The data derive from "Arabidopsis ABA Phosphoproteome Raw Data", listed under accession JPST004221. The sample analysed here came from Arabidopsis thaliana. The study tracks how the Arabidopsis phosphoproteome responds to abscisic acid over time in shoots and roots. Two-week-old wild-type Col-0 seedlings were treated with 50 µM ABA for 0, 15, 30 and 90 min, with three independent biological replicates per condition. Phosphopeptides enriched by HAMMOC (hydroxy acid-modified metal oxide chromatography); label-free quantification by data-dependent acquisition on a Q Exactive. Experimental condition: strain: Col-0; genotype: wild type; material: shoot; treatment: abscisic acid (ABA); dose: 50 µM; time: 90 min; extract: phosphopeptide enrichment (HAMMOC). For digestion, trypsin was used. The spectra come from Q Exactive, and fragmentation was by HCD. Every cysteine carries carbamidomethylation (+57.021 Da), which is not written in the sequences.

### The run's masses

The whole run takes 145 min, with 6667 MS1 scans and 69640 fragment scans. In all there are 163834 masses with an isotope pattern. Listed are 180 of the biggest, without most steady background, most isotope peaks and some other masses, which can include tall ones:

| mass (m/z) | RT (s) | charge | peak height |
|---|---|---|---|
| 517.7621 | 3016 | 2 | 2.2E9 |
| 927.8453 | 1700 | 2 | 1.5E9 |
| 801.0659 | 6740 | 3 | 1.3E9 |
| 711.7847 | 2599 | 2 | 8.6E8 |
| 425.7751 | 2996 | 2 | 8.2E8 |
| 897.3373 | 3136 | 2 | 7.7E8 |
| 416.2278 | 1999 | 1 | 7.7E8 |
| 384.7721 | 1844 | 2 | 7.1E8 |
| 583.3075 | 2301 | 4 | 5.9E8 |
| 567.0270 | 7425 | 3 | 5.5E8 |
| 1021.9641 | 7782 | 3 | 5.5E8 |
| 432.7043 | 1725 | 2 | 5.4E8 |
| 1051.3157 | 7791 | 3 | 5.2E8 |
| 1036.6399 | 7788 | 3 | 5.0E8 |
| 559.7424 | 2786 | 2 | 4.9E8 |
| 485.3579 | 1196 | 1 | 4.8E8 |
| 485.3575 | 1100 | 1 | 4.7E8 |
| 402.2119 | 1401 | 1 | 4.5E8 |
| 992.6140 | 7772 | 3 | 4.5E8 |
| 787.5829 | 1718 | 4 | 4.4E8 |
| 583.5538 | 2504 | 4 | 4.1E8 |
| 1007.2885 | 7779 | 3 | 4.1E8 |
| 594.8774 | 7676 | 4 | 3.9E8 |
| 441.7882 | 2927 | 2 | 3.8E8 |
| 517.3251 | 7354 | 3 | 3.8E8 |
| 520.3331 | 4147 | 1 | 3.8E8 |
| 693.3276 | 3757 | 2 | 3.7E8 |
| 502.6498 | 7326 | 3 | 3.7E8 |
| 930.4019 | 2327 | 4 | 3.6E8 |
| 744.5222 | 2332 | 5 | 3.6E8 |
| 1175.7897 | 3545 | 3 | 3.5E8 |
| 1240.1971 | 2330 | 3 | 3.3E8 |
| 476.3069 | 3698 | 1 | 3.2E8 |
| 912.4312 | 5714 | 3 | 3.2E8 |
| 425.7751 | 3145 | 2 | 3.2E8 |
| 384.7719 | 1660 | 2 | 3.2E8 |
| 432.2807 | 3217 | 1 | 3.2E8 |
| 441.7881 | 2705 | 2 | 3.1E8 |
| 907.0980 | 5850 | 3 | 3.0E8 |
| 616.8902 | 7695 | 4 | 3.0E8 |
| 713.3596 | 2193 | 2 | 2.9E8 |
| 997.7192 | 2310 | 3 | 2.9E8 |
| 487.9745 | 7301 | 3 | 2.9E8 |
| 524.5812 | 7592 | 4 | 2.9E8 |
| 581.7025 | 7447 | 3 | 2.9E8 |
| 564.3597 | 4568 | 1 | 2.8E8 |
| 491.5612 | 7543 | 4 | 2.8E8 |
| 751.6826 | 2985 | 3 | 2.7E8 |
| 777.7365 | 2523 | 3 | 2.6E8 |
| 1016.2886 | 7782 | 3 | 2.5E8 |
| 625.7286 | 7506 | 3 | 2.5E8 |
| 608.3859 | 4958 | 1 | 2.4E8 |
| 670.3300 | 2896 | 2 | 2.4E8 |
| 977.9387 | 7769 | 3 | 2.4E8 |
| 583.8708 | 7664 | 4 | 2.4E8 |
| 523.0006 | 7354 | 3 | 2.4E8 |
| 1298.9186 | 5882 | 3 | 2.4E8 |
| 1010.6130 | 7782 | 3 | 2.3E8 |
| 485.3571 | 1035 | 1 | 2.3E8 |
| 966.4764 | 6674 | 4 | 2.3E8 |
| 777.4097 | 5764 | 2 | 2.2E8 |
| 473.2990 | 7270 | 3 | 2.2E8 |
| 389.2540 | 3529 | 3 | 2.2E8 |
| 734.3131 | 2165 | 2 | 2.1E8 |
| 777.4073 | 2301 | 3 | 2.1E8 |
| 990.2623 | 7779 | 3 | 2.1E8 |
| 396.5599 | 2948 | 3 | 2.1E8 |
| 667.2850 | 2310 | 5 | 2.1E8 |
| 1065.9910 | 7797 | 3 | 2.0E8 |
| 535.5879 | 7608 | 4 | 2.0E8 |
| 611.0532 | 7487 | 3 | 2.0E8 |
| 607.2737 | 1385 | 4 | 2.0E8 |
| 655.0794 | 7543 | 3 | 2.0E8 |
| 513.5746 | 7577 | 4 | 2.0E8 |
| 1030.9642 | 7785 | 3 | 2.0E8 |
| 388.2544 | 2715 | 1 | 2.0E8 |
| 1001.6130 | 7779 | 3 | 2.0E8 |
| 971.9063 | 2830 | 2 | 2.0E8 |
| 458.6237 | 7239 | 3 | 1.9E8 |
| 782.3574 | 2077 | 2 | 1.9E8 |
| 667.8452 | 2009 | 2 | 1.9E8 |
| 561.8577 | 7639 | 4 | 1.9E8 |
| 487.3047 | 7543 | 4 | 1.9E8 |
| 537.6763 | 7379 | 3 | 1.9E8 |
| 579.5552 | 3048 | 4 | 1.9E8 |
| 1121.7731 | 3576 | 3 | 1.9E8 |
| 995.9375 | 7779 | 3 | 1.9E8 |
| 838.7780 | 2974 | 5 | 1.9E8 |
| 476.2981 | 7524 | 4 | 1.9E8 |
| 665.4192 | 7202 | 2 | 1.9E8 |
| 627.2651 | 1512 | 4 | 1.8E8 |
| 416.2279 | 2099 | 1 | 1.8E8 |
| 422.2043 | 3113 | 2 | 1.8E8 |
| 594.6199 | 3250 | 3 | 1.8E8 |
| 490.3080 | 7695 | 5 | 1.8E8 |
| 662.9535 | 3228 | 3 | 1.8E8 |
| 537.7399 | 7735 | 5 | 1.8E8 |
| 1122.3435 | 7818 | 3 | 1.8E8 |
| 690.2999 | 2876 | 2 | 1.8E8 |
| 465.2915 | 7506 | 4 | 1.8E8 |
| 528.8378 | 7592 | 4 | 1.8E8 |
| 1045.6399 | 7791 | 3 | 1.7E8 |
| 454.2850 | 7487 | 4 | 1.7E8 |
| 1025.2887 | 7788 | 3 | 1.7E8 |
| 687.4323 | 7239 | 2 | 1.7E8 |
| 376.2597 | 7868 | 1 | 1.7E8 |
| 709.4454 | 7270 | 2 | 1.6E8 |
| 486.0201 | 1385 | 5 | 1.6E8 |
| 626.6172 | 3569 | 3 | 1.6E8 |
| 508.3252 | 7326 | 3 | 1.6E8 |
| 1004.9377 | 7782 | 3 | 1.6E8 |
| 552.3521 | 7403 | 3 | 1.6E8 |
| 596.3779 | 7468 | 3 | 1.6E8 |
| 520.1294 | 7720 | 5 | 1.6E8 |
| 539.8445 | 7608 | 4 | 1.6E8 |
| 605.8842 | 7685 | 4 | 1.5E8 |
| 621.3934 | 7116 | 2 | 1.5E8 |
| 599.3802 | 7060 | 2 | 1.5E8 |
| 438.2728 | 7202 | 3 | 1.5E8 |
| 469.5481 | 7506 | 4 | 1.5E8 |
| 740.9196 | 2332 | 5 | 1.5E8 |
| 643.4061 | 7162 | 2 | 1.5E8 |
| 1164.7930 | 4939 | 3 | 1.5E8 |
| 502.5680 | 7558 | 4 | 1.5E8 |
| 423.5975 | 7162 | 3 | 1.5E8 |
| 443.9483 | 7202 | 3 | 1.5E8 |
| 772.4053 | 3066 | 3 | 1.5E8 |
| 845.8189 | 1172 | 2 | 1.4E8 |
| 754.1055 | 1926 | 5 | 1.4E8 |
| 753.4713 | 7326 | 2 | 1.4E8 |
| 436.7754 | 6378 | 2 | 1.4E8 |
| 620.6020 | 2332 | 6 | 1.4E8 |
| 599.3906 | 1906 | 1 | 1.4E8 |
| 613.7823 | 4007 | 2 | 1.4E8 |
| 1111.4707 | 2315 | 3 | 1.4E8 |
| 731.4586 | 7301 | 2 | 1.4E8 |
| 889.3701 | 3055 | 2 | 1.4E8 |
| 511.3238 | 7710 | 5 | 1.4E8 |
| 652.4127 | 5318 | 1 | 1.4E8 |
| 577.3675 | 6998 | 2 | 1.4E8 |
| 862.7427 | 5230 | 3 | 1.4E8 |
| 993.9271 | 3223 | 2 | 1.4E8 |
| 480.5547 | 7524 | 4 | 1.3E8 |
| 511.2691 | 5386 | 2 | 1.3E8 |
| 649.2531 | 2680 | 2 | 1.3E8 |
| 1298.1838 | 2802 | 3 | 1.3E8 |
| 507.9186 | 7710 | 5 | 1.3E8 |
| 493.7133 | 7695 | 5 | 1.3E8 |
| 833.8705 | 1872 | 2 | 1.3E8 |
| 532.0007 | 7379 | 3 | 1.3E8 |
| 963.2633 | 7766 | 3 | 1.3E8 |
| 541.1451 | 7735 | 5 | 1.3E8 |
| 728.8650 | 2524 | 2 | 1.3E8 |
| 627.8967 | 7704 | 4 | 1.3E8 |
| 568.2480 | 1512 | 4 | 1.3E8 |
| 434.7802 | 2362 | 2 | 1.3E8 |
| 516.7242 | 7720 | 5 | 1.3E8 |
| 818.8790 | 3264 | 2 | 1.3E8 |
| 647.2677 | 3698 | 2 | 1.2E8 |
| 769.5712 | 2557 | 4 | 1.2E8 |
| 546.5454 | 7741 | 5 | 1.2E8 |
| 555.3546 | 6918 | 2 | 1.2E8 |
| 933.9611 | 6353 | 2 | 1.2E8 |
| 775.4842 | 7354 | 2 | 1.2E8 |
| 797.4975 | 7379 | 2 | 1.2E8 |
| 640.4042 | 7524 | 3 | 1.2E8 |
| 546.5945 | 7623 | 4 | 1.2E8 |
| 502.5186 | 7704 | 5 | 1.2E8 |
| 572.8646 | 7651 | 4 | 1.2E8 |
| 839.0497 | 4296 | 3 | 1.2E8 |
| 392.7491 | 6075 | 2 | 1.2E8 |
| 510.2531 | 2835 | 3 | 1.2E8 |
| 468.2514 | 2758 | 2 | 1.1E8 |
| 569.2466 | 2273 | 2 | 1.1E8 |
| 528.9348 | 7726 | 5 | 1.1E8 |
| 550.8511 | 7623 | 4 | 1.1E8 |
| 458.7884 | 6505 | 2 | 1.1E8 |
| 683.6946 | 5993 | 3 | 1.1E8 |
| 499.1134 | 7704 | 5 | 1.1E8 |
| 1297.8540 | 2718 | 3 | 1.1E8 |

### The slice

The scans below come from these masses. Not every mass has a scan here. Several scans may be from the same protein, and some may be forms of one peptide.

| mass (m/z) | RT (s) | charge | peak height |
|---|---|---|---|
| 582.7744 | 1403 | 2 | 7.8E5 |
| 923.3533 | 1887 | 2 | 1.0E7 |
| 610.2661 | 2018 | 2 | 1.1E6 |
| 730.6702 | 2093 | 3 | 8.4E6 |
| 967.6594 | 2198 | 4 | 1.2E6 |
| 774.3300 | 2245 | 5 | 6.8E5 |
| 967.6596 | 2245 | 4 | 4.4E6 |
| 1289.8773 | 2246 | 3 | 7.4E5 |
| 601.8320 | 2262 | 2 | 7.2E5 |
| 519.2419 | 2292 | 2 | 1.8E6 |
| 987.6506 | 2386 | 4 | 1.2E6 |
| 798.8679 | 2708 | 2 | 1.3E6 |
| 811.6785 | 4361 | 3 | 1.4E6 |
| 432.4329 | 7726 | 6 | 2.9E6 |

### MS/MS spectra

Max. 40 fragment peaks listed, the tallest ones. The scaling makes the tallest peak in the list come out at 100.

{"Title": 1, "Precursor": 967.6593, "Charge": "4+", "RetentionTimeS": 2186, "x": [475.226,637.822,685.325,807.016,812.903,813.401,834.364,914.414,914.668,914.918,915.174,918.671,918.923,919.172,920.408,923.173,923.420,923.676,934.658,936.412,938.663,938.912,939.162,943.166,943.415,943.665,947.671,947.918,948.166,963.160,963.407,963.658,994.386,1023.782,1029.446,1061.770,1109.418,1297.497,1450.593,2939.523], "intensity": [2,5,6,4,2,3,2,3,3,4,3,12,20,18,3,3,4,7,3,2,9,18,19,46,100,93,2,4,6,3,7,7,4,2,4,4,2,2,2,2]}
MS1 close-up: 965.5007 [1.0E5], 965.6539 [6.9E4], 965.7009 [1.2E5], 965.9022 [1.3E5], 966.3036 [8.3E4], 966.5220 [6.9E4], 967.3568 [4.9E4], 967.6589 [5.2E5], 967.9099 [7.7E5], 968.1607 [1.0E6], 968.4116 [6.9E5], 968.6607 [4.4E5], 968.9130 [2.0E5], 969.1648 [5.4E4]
Assigned peaks: 475.226 y(4)+ | 834.364 y(7)+ | 994.386 y(8)+ | 1109.418 y(9)+ | 1450.593 y(13)+ | 1297.497 y(23)++ | 1061.770 y(29)+++ | 685.325 b(6)+ | 637.822 b(12)++ | 920.408 b(26)+++ | 812.903 b(16)-H3PO4++ | 943.166 prec-H3PO4++++ | 963.160 prec-H2O++++ | 963.407 prec-NH3++++ | 813.401 b(16)-H3PO4++ iso1 | 943.415 prec-H3PO4++++ iso1 | 943.665 prec-H3PO4++++ iso2 | 963.658 prec-NH3++++ iso1
Matches:
* STRPQDAGPHARPPSS[Phospho]SGRS[Phospho]VEGQGVDCTEEANDR	0.20
* STRPQDAGPHARPPSS[Phospho]S[Phospho]GRSVEGQGVDCTEEANDR	0.20
* STRPQDAGPHARPPS[Phospho]SSGRS[Phospho]VEGQGVDCTEEANDR	0.20
* STRPQDAGPHARPPS[Phospho]SS[Phospho]GRSVEGQGVDCTEEANDR	0.20
The peaks do not settle the modification site.

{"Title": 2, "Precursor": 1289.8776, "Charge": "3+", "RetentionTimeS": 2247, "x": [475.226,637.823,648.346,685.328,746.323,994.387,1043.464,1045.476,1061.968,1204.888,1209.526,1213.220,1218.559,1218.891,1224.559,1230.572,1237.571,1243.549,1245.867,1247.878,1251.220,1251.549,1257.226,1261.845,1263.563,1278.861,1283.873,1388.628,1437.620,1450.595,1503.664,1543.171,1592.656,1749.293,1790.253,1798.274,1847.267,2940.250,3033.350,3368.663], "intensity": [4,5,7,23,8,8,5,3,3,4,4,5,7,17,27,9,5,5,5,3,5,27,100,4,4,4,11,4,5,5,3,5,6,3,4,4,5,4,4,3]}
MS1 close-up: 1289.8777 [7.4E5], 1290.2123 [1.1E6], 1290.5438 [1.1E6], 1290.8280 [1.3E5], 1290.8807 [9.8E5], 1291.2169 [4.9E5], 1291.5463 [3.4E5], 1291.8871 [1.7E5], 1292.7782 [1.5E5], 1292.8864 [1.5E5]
Assigned peaks: 475.226 y(4)+ | 994.387 y(8)+ | 1450.595 y(13)+ | 685.328 b(6)+ | 637.823 b(12)++ | 1209.526 b(22)++ | 1437.620 b(27)++ | 1847.267 b(34)++ | 1543.171 y(29)-H3PO4++ | 1388.628 b(27)-H3PO4++ | 1798.274 b(34)-H3PO4++ | 1257.226 prec-H3PO4+++ | 1283.873 prec-H2O+++
Matches:
* STRPQDAGPHARPPS[Phospho]SSGRS[Phospho]VEGQGVDCTEEANDR	0.10
* STRPQDAGPHARPPSS[Phospho]SGRS[Phospho]VEGQGVDCTEEANDR	0.10
* STRPQDAGPHARPPSSS[Phospho]GRS[Phospho]VEGQGVDCTEEANDR	0.10
* STRPQDAGPHARPPS[Phospho]SS[Phospho]GRSVEGQGVDCTEEANDR	0.10
The peaks do not settle the modification site.

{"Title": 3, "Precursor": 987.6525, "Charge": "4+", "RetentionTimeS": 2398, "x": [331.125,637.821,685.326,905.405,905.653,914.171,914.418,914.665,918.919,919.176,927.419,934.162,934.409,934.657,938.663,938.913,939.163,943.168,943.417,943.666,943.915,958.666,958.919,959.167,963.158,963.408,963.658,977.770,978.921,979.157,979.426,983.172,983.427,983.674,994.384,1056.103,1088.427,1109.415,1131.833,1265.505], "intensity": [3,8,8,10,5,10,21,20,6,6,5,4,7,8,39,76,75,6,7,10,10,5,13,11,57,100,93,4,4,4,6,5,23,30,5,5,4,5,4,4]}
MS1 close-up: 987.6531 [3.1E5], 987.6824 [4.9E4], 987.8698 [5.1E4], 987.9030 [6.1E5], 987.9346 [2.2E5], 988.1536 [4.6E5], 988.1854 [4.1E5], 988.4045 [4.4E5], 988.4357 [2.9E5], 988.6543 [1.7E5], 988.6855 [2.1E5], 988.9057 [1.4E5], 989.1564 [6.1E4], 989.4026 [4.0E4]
Assigned peaks: 994.384 y(8)+ | 1109.415 y(9)+ | 1265.505 y(11)+ | 1088.427 y(29)+++ | 685.326 b(6)+ | 637.821 b(12)++ | 963.158 prec-H3PO4++++ | 963.408 prec-H3PO4++++ iso1 | 963.658 prec-H3PO4++++ iso2
Matches:
* STRPQDAGPHARPPS[Phospho]S[Phospho]SGRS[Phospho]VEGQGVDCTEEANDR	0.15
* STRPQDAGPHARPPS[Phospho]SS[Phospho]GRS[Phospho]VEGQGVDCTEEANDR	0.15
* STRPQDAGPHARPPSS[Phospho]S[Phospho]GRS[Phospho]VEGQGVDCTEEANDR	0.10
* STRPQDAGPHARPPS[Phospho]S[Phospho]S[Phospho]GRSVEGQGVDCTEEANDR	0.10
The peaks do not settle the modification site.

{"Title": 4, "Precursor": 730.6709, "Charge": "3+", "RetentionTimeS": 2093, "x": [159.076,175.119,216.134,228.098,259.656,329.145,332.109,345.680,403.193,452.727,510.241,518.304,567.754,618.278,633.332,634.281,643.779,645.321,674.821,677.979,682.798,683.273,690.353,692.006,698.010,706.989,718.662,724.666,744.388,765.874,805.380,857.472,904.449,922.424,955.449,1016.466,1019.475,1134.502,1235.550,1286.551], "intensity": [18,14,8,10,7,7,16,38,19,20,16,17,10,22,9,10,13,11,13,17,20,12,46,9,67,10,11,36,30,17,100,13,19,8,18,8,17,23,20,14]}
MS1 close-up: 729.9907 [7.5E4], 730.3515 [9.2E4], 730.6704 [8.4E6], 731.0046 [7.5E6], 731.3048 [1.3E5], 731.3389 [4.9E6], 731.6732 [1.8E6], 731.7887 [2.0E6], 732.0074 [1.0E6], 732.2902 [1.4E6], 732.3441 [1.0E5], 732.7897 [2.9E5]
Assigned peaks: none made
Matches: unknown

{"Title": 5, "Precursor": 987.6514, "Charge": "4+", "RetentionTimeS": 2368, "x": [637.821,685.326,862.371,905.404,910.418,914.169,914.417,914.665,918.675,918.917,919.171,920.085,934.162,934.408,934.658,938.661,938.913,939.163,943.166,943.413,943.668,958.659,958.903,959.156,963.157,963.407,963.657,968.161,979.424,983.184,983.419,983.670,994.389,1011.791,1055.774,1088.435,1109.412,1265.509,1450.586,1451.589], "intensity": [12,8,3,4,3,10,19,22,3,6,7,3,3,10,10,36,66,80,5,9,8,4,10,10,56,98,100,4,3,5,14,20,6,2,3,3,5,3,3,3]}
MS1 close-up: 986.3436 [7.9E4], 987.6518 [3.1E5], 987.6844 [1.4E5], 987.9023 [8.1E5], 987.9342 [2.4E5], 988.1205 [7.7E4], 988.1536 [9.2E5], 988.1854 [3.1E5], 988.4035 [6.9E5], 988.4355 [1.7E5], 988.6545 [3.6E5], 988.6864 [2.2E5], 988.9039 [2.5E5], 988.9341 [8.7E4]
Assigned peaks: 994.389 y(8)+ | 1109.412 y(9)+ | 1265.509 y(11)+ | 1450.586 y(13)+ | 1088.435 y(29)+++ | 685.326 b(6)+ | 637.821 b(12)++ | 963.157 prec-H3PO4++++ | 963.407 prec-H3PO4++++ iso1 | 963.657 prec-H3PO4++++ iso2 | 1451.589 y(13)+ iso1
Matches:
* STRPQDAGPHARPPS[Phospho]S[Phospho]SGRS[Phospho]VEGQGVDCTEEANDR	0.15
* STRPQDAGPHARPPS[Phospho]SS[Phospho]GRS[Phospho]VEGQGVDCTEEANDR	0.15
* STRPQDAGPHARPPSS[Phospho]S[Phospho]GRS[Phospho]VEGQGVDCTEEANDR	0.15
* STRPQDAGPHARPPS[Phospho]S[Phospho]S[Phospho]GRSVEGQGVDCTEEANDR	0.15
The peaks do not settle the modification site.

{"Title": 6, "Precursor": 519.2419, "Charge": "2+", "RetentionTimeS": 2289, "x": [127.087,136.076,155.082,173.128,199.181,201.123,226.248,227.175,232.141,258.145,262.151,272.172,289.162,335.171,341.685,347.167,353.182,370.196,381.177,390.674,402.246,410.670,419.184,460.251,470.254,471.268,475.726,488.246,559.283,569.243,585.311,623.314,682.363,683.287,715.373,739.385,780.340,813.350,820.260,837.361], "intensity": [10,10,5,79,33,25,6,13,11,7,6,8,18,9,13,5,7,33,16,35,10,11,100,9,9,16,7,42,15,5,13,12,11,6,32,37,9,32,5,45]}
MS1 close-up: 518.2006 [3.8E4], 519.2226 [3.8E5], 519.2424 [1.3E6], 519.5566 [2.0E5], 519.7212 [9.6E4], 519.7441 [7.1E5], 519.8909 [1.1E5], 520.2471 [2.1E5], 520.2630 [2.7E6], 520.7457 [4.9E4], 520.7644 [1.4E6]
Assigned peaks: 232.141 y(2)+ | 289.162 y(3)+ | 402.246 y(4)+ | 569.243 y(5)+ | 683.287 y(6)+ | 780.340 y(7)+ | 390.674 y(7)++ | 837.361 y(8)+ | 419.184 y(8)++ | 475.726 y(9)++ | 201.123 b(2)+ | 258.145 b(3)+ | 471.268 y(5)-H3PO4+ | 585.311 y(6)-H3PO4+ | 682.363 y(7)-H3PO4+ | 341.685 y(7)-H3PO4++ | 739.385 y(8)-H3PO4+ | 370.196 y(8)-H3PO4++ | 410.670 y(8)-NH3++ | 173.128 a(2)+ | 470.254 prec-H3PO4++ | 127.087 int. GP-CO | 155.082 int. GP
Matches:
* SLGPNS[Phospho]LGGR	0.99

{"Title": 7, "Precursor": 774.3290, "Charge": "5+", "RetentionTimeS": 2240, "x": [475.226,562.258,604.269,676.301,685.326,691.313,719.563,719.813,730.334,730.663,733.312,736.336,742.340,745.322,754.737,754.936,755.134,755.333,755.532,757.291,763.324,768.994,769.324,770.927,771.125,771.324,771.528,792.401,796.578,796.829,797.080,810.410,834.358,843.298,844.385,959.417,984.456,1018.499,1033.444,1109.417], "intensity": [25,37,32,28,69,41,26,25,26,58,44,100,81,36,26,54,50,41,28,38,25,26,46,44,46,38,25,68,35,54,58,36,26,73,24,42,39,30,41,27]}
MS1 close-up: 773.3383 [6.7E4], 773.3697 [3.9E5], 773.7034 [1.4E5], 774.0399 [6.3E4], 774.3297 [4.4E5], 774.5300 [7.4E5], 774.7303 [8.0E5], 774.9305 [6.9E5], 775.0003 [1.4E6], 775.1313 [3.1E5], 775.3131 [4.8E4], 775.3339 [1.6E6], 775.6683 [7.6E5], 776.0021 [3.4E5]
Assigned peaks: 475.226 y(4)+ | 604.269 y(5)+ | 733.312 y(6)+ | 834.358 y(7)+ | 1109.417 y(9)+ | 1033.444 y(19)++ | 685.326 b(6)+ | 754.737 prec-H3PO4^5 | 770.927 prec-NH3^5 | 754.936 prec-H3PO4^5 iso1 | 755.134 prec-H3PO4^5 iso2 | 755.333 prec-H3PO4^5 iso3 | 771.125 prec-NH3^5 iso1 | 771.324 prec-NH3^5 iso2 | 771.528 prec-NH3^5 iso3
Matches:
* STRPQDAGPHARPPS[Phospho]S[Phospho]SGRSVEGQGVDCTEEANDR	0.15
* STRPQDAGPHARPPS[Phospho]SSGRS[Phospho]VEGQGVDCTEEANDR	0.05
* STRPQDAGPHARPPSS[Phospho]SGRS[Phospho]VEGQGVDCTEEANDR	0.05
* STRPQDAGPHARPPS[Phospho]SS[Phospho]GRSVEGQGVDCTEEANDR	0.05
The peaks do not settle the modification site.

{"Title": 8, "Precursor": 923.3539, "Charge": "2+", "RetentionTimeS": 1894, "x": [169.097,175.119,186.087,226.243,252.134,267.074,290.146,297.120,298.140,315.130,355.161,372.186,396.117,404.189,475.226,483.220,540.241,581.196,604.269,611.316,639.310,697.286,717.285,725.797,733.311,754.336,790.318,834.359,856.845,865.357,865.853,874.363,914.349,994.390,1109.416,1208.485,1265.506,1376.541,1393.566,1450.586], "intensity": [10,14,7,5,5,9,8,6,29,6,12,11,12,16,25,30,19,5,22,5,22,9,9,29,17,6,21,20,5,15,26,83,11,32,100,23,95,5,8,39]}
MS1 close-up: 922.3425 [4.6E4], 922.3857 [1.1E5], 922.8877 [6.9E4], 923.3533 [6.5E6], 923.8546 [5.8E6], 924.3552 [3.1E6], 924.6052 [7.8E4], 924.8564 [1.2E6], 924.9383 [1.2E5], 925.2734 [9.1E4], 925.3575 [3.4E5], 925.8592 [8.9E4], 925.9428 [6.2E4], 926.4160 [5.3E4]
Assigned peaks: 175.119 y(1)+ | 290.146 y(2)+ | 404.189 y(3)+ | 475.226 y(4)+ | 604.269 y(5)+ | 733.311 y(6)+ | 834.359 y(7)+ | 994.390 y(8)+ | 1109.416 y(9)+ | 1208.485 y(10)+ | 1265.506 y(11)+ | 1393.566 y(12)+ | 697.286 y(12)++ | 1450.586 y(13)+ | 725.797 y(13)++ | 790.318 y(14)++ | 267.074 b(2)+ | 396.117 b(3)+ | 581.196 b(5)+ | 1376.541 y(12)-NH3+ | 717.285 y(13)-NH3++ | 169.097 b(2)-H3PO4+ | 298.140 b(3)-H3PO4+ | 355.161 b(4)-H3PO4+ | 483.220 b(5)-H3PO4+ | 540.241 b(6)-H3PO4+ | 639.310 b(7)-H3PO4+ | 754.336 b(8)-H3PO4+ | 874.363 prec-H3PO4++ | 914.349 prec-H2O++ | 186.087 int. GQ | 297.120 int. EGQ-H2O | 315.130 int. EGQ
Matches:
* S[Phospho]VEGQGVDCTEEANDR	0.99

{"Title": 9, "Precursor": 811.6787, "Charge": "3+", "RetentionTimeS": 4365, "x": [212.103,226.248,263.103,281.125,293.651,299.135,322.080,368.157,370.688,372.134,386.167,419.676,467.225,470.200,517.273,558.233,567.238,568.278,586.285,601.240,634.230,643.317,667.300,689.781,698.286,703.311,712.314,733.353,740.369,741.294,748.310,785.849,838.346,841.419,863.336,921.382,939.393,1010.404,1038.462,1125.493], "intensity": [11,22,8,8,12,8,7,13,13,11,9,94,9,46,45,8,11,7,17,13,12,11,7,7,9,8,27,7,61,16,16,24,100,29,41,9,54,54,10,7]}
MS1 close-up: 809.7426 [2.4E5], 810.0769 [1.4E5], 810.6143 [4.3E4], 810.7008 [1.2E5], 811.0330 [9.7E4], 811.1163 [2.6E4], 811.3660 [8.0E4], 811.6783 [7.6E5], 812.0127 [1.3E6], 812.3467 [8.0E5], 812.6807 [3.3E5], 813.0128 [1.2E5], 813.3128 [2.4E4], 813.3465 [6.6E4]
Assigned peaks: 517.273 y(5)+ | 741.294 y(7)+ | 838.346 y(8)+ | 419.676 y(8)++ | 939.393 y(9)+ | 470.200 y(9)++ | 1038.462 y(10)+ | 1125.493 y(11)+ | 712.314 y(14)++ | 785.849 y(15)++ | 263.103 b(2)+ | 634.230 b(5)+ | 863.336 b(7)+ | 1010.404 b(8)+ | 293.651 y(6)-H3PO4++ | 643.317 y(7)-H3PO4+ | 740.369 y(8)-H3PO4+ | 370.688 y(8)-H3PO4++ | 841.419 y(9)-H3PO4+ | 921.382 y(9)-H2O+ | 703.311 y(14)-H2O++ | 212.103 int. PN | 281.125 int. PSN-H2O | 299.135 int. PSN | 322.080 int. PGS[Phospho] | 372.134 int. PNC | 386.167 int. PSNS | 586.285 int. PSNSVT | 601.240 int. PNCTQ | 748.310 int. PNCTQF
Matches:
* FDPNCTQFPSNSVTPGS[Phospho]PSASR	0.98

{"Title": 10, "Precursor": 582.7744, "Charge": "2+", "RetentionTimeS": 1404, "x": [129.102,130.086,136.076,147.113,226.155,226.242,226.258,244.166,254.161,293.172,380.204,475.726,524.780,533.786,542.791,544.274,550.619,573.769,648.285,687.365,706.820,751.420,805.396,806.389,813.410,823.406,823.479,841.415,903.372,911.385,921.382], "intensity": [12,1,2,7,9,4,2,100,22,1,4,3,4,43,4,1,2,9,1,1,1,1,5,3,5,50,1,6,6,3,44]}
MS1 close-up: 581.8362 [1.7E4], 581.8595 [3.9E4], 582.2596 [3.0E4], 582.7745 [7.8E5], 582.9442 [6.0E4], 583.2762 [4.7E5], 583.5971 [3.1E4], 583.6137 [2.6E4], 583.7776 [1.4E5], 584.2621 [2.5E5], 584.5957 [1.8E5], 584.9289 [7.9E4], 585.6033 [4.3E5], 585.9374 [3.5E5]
Assigned peaks: 147.113 y(1)+ | 244.166 y(2)+ | 687.365 y(7)+ | 911.385 y(9)+ | 254.161 b(2)+ | 648.285 b(6)+ | 921.382 b(9)+ | 129.102 y(1)-H2O+ | 130.086 y(1)-NH3+ | 226.155 y(2)-H2O+ | 813.410 y(9)-H3PO4+ | 293.172 b(3)-H2O+ | 380.204 b(4)-H3PO4+ | 823.406 b(9)-H3PO4+ | 903.372 b(9)-H2O+ | 533.786 prec-H3PO4++ | 573.769 prec-H2O++
Matches:
* RPGS[Phospho]GISADPK	0.98

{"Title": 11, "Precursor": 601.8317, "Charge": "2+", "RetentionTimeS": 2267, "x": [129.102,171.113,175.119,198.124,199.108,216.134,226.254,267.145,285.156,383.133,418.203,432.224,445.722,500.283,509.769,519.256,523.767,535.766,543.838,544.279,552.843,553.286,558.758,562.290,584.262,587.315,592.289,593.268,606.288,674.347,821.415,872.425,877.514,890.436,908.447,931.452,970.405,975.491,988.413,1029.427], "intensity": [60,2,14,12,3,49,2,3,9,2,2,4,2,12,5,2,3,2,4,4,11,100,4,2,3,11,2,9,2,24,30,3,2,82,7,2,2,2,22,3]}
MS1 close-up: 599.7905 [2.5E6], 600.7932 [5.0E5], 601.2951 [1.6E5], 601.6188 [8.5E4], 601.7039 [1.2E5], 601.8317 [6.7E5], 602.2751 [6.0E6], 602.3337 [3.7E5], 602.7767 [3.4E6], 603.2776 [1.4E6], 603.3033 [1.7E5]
Assigned peaks: 975.491 y(8)+ | 129.102 y(1)-H2O+ | 877.514 y(8)-H3PO4+ | 552.843 prec-H3PO4++
Matches:
* KVVS[Phospho]LSSFKK	0.25
* KVVSLS[Phospho]SFKK	0.15
* KVVSLSS[Phospho]FKK	0.15
The peaks do not settle the modification site.

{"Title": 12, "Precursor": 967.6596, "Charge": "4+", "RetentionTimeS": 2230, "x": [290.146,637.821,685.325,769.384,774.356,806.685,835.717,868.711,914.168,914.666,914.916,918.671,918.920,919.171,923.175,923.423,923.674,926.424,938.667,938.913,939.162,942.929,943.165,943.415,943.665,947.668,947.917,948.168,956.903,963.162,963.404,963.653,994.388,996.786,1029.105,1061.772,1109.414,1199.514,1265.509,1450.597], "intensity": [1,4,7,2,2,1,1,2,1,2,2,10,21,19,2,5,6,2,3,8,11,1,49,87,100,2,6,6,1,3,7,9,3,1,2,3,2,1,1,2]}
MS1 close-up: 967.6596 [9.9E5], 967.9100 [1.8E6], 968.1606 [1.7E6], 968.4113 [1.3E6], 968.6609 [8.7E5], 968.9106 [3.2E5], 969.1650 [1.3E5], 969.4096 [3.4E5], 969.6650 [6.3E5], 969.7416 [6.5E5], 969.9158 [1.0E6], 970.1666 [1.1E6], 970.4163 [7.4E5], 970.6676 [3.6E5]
Assigned peaks: 290.146 y(2)+ | 994.388 y(8)+ | 1109.414 y(9)+ | 1265.509 y(11)+ | 1450.597 y(13)+ | 1061.772 y(29)+++ | 685.325 b(6)+ | 637.821 b(12)++ | 806.685 b(22)+++ | 769.384 b(15)-H3PO4++ | 943.165 prec-H3PO4++++ | 963.162 prec-H2O++++ | 963.404 prec-NH3++++ | 943.415 prec-H3PO4++++ iso1 | 943.665 prec-H3PO4++++ iso2 | 963.653 prec-NH3++++ iso1
Matches:
* STRPQDAGPHARPPS[Phospho]SSGRS[Phospho]VEGQGVDCTEEANDR	0.15
* STRPQDAGPHARPPS[Phospho]S[Phospho]SGRSVEGQGVDCTEEANDR	0.15
* STRPQDAGPHARPPS[Phospho]SS[Phospho]GRSVEGQGVDCTEEANDR	0.15
The peaks do not settle the modification site.

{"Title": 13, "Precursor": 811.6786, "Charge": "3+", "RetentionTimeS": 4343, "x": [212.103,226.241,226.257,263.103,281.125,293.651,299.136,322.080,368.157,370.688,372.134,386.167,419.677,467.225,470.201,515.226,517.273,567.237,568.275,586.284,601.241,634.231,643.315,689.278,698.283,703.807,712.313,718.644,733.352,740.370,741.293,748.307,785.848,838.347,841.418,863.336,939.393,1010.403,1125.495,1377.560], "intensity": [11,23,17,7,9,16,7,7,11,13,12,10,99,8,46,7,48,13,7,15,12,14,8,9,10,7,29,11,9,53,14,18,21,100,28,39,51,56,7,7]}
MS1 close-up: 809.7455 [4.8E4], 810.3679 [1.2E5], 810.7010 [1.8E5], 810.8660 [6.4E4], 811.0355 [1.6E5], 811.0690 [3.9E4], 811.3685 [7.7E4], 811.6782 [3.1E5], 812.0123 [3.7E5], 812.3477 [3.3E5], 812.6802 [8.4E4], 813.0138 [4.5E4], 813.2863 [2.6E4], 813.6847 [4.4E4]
The same precursor as scan 9 and at about the same time. Recurring here: that scan's y(7)+, y(8)+, y(8)++, y(9)+, y(9)++, y(11)+, y(14)++ and y(15)++.
Assigned peaks: 517.273 y(5)+ | 741.293 y(7)+ | 838.347 y(8)+ | 419.677 y(8)++ | 939.393 y(9)+ | 470.201 y(9)++ | 1125.495 y(11)+ | 712.313 y(14)++ | 785.848 y(15)++ | 263.103 b(2)+ | 634.231 b(5)+ | 863.336 b(7)+ | 1010.403 b(8)+ | 293.651 y(6)-H3PO4++ | 643.315 y(7)-H3PO4+ | 740.370 y(8)-H3PO4+ | 370.688 y(8)-H3PO4++ | 841.418 y(9)-H3PO4+ | 703.807 y(14)-NH3++ | 1377.560 b(12)-H2O+ | 212.103 int. PN | 281.125 int. PSN-H2O | 299.136 int. PSN | 322.080 int. PGS[Phospho] | 372.134 int. PNC | 386.167 int. PSNS | 586.284 int. PSNSVT | 601.241 int. PNCTQ | 748.307 int. PNCTQF
Matches:
* FDPNCTQFPSNSVTPGS[Phospho]PSASR	0.90

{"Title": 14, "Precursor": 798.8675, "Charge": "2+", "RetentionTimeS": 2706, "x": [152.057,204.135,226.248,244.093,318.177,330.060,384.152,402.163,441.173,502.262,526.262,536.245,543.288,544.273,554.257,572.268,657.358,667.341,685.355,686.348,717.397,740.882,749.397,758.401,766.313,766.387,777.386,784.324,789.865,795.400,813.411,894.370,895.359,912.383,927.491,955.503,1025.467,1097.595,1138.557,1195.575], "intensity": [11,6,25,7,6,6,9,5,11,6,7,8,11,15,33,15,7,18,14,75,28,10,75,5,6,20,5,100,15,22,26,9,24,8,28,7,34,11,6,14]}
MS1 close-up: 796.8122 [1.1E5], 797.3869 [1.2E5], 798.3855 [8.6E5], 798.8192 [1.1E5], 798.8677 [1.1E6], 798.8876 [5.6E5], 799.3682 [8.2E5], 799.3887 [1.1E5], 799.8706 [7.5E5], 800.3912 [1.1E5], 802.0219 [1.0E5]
Assigned peaks: 204.135 y(2)+ | 784.324 y(8)+ | 912.383 y(9)+ | 1025.467 y(10)+ | 1138.557 y(11)+ | 1195.575 y(12)+ | 244.093 b(3)+ | 402.163 b(5)+ | 572.268 b(7)+ | 685.355 b(8)+ | 813.411 b(9)+ | 502.262 y(6)-H3PO4+ | 686.348 y(8)-H3PO4+ | 766.313 y(8)-H2O+ | 894.370 y(9)-H2O+ | 895.359 y(9)-NH3+ | 927.491 y(10)-H3PO4+ | 1097.595 y(12)-H3PO4+ | 384.152 b(5)-H2O+ | 441.173 b(6)-H2O+ | 554.257 b(7)-H2O+ | 667.341 b(8)-H2O+ | 795.400 b(9)-H2O+ | 544.273 a(7)+ | 657.358 a(8)+ | 789.865 prec-H2O++
Matches:
* GGEGTGILQPSGS[Phospho]TAGK	0.65
* GGEGTGILQPSGST[Phospho]AGK	0.25
* GGEGTGILQPS[Phospho]GSTAGK	0.05
The peaks do not settle the modification site.

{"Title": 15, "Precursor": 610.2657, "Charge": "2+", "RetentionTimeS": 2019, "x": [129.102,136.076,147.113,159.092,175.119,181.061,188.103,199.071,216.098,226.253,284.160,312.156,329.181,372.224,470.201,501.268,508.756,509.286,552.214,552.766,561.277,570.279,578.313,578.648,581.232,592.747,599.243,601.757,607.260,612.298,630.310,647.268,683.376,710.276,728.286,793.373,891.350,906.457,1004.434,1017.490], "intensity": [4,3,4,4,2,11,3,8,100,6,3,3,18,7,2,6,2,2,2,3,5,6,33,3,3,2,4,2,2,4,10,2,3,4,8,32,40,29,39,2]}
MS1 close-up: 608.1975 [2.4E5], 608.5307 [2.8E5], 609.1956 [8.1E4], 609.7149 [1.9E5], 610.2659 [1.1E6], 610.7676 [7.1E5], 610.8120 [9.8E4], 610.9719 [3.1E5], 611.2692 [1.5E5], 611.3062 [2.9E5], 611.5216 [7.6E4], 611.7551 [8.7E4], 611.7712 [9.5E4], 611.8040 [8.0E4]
Assigned peaks: 147.113 y(1)+ | 470.201 y(4)+ | 599.243 y(5)+ | 728.286 y(6)+ | 891.350 y(7)+ | 1004.434 y(8)+ | 216.098 b(2)+ | 329.181 b(3)+ | 129.102 y(1)-H2O+ | 372.224 y(4)-H3PO4+ | 501.268 y(5)-H3PO4+ | 581.232 y(5)-H2O+ | 630.310 y(6)-H3PO4+ | 710.276 y(6)-H2O+ | 793.373 y(7)-H3PO4+ | 906.457 y(8)-H3PO4+ | 199.071 b(2)-NH3+ | 312.156 b(3)-NH3+ | 188.103 a(2)+ | 561.277 prec-H3PO4++ | 601.757 prec-NH3++ | 136.076 imm Y
Matches:
* SQIYEEGS[Phospho]VK	0.99

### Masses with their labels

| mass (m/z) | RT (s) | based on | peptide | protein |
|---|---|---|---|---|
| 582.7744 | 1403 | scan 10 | RPGS[Phospho]GISADPK | MOS1 |
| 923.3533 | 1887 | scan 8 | S[Phospho]VEGQGVDCTEEANDR | MOS1 |
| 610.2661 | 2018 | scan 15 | SQIYEEGS[Phospho]VK | MOS1 |
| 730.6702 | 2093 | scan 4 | no label | - |
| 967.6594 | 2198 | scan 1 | STRPQDAGPHARPPSS[Phospho]SGRS[Phospho]VEGQGVDCTEEANDR (only a guess) | MOS1, if the peptide is right |
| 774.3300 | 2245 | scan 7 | STRPQDAGPHARPPS[Phospho]S[Phospho]SGRSVEGQGVDCTEEANDR (only a guess) | MOS1, if the peptide is right |
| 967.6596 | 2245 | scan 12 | STRPQDAGPHARPPS[Phospho]SSGRS[Phospho]VEGQGVDCTEEANDR (only a guess) | MOS1, if the peptide is right |
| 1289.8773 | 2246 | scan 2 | STRPQDAGPHARPPS[Phospho]SSGRS[Phospho]VEGQGVDCTEEANDR (only a guess) | MOS1, if the peptide is right |
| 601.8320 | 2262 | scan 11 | KVVS[Phospho]LSSFKK (only a guess) | F4D11.180, if the peptide is right |
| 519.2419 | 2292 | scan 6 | SLGPNS[Phospho]LGGR | SEOA |
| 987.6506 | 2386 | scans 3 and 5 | STRPQDAGPHARPPS[Phospho]S[Phospho]SGRS[Phospho]VEGQGVDCTEEANDR (only a guess) | MOS1, if the peptide is right |
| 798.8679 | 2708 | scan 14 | GGEGTGILQPSGS[Phospho]TAGK (site uncertain) | MOS1 |
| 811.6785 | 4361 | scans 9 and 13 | FDPNCTQFPSNSVTPGS[Phospho]PSASR | F4D11.180 |
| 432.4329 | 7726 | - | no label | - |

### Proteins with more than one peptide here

- Scans 8, 10, 14 and 15: 4 peptides of Protein MODIFIER OF SNC1 1 (MOS1, Q9SB63). These scans cover residues 224-239, 657-667, 711-720 and 1049-1065 of its 1412 residues. Scans 1, 2, 3, 5, 7 and 12 may belong here too.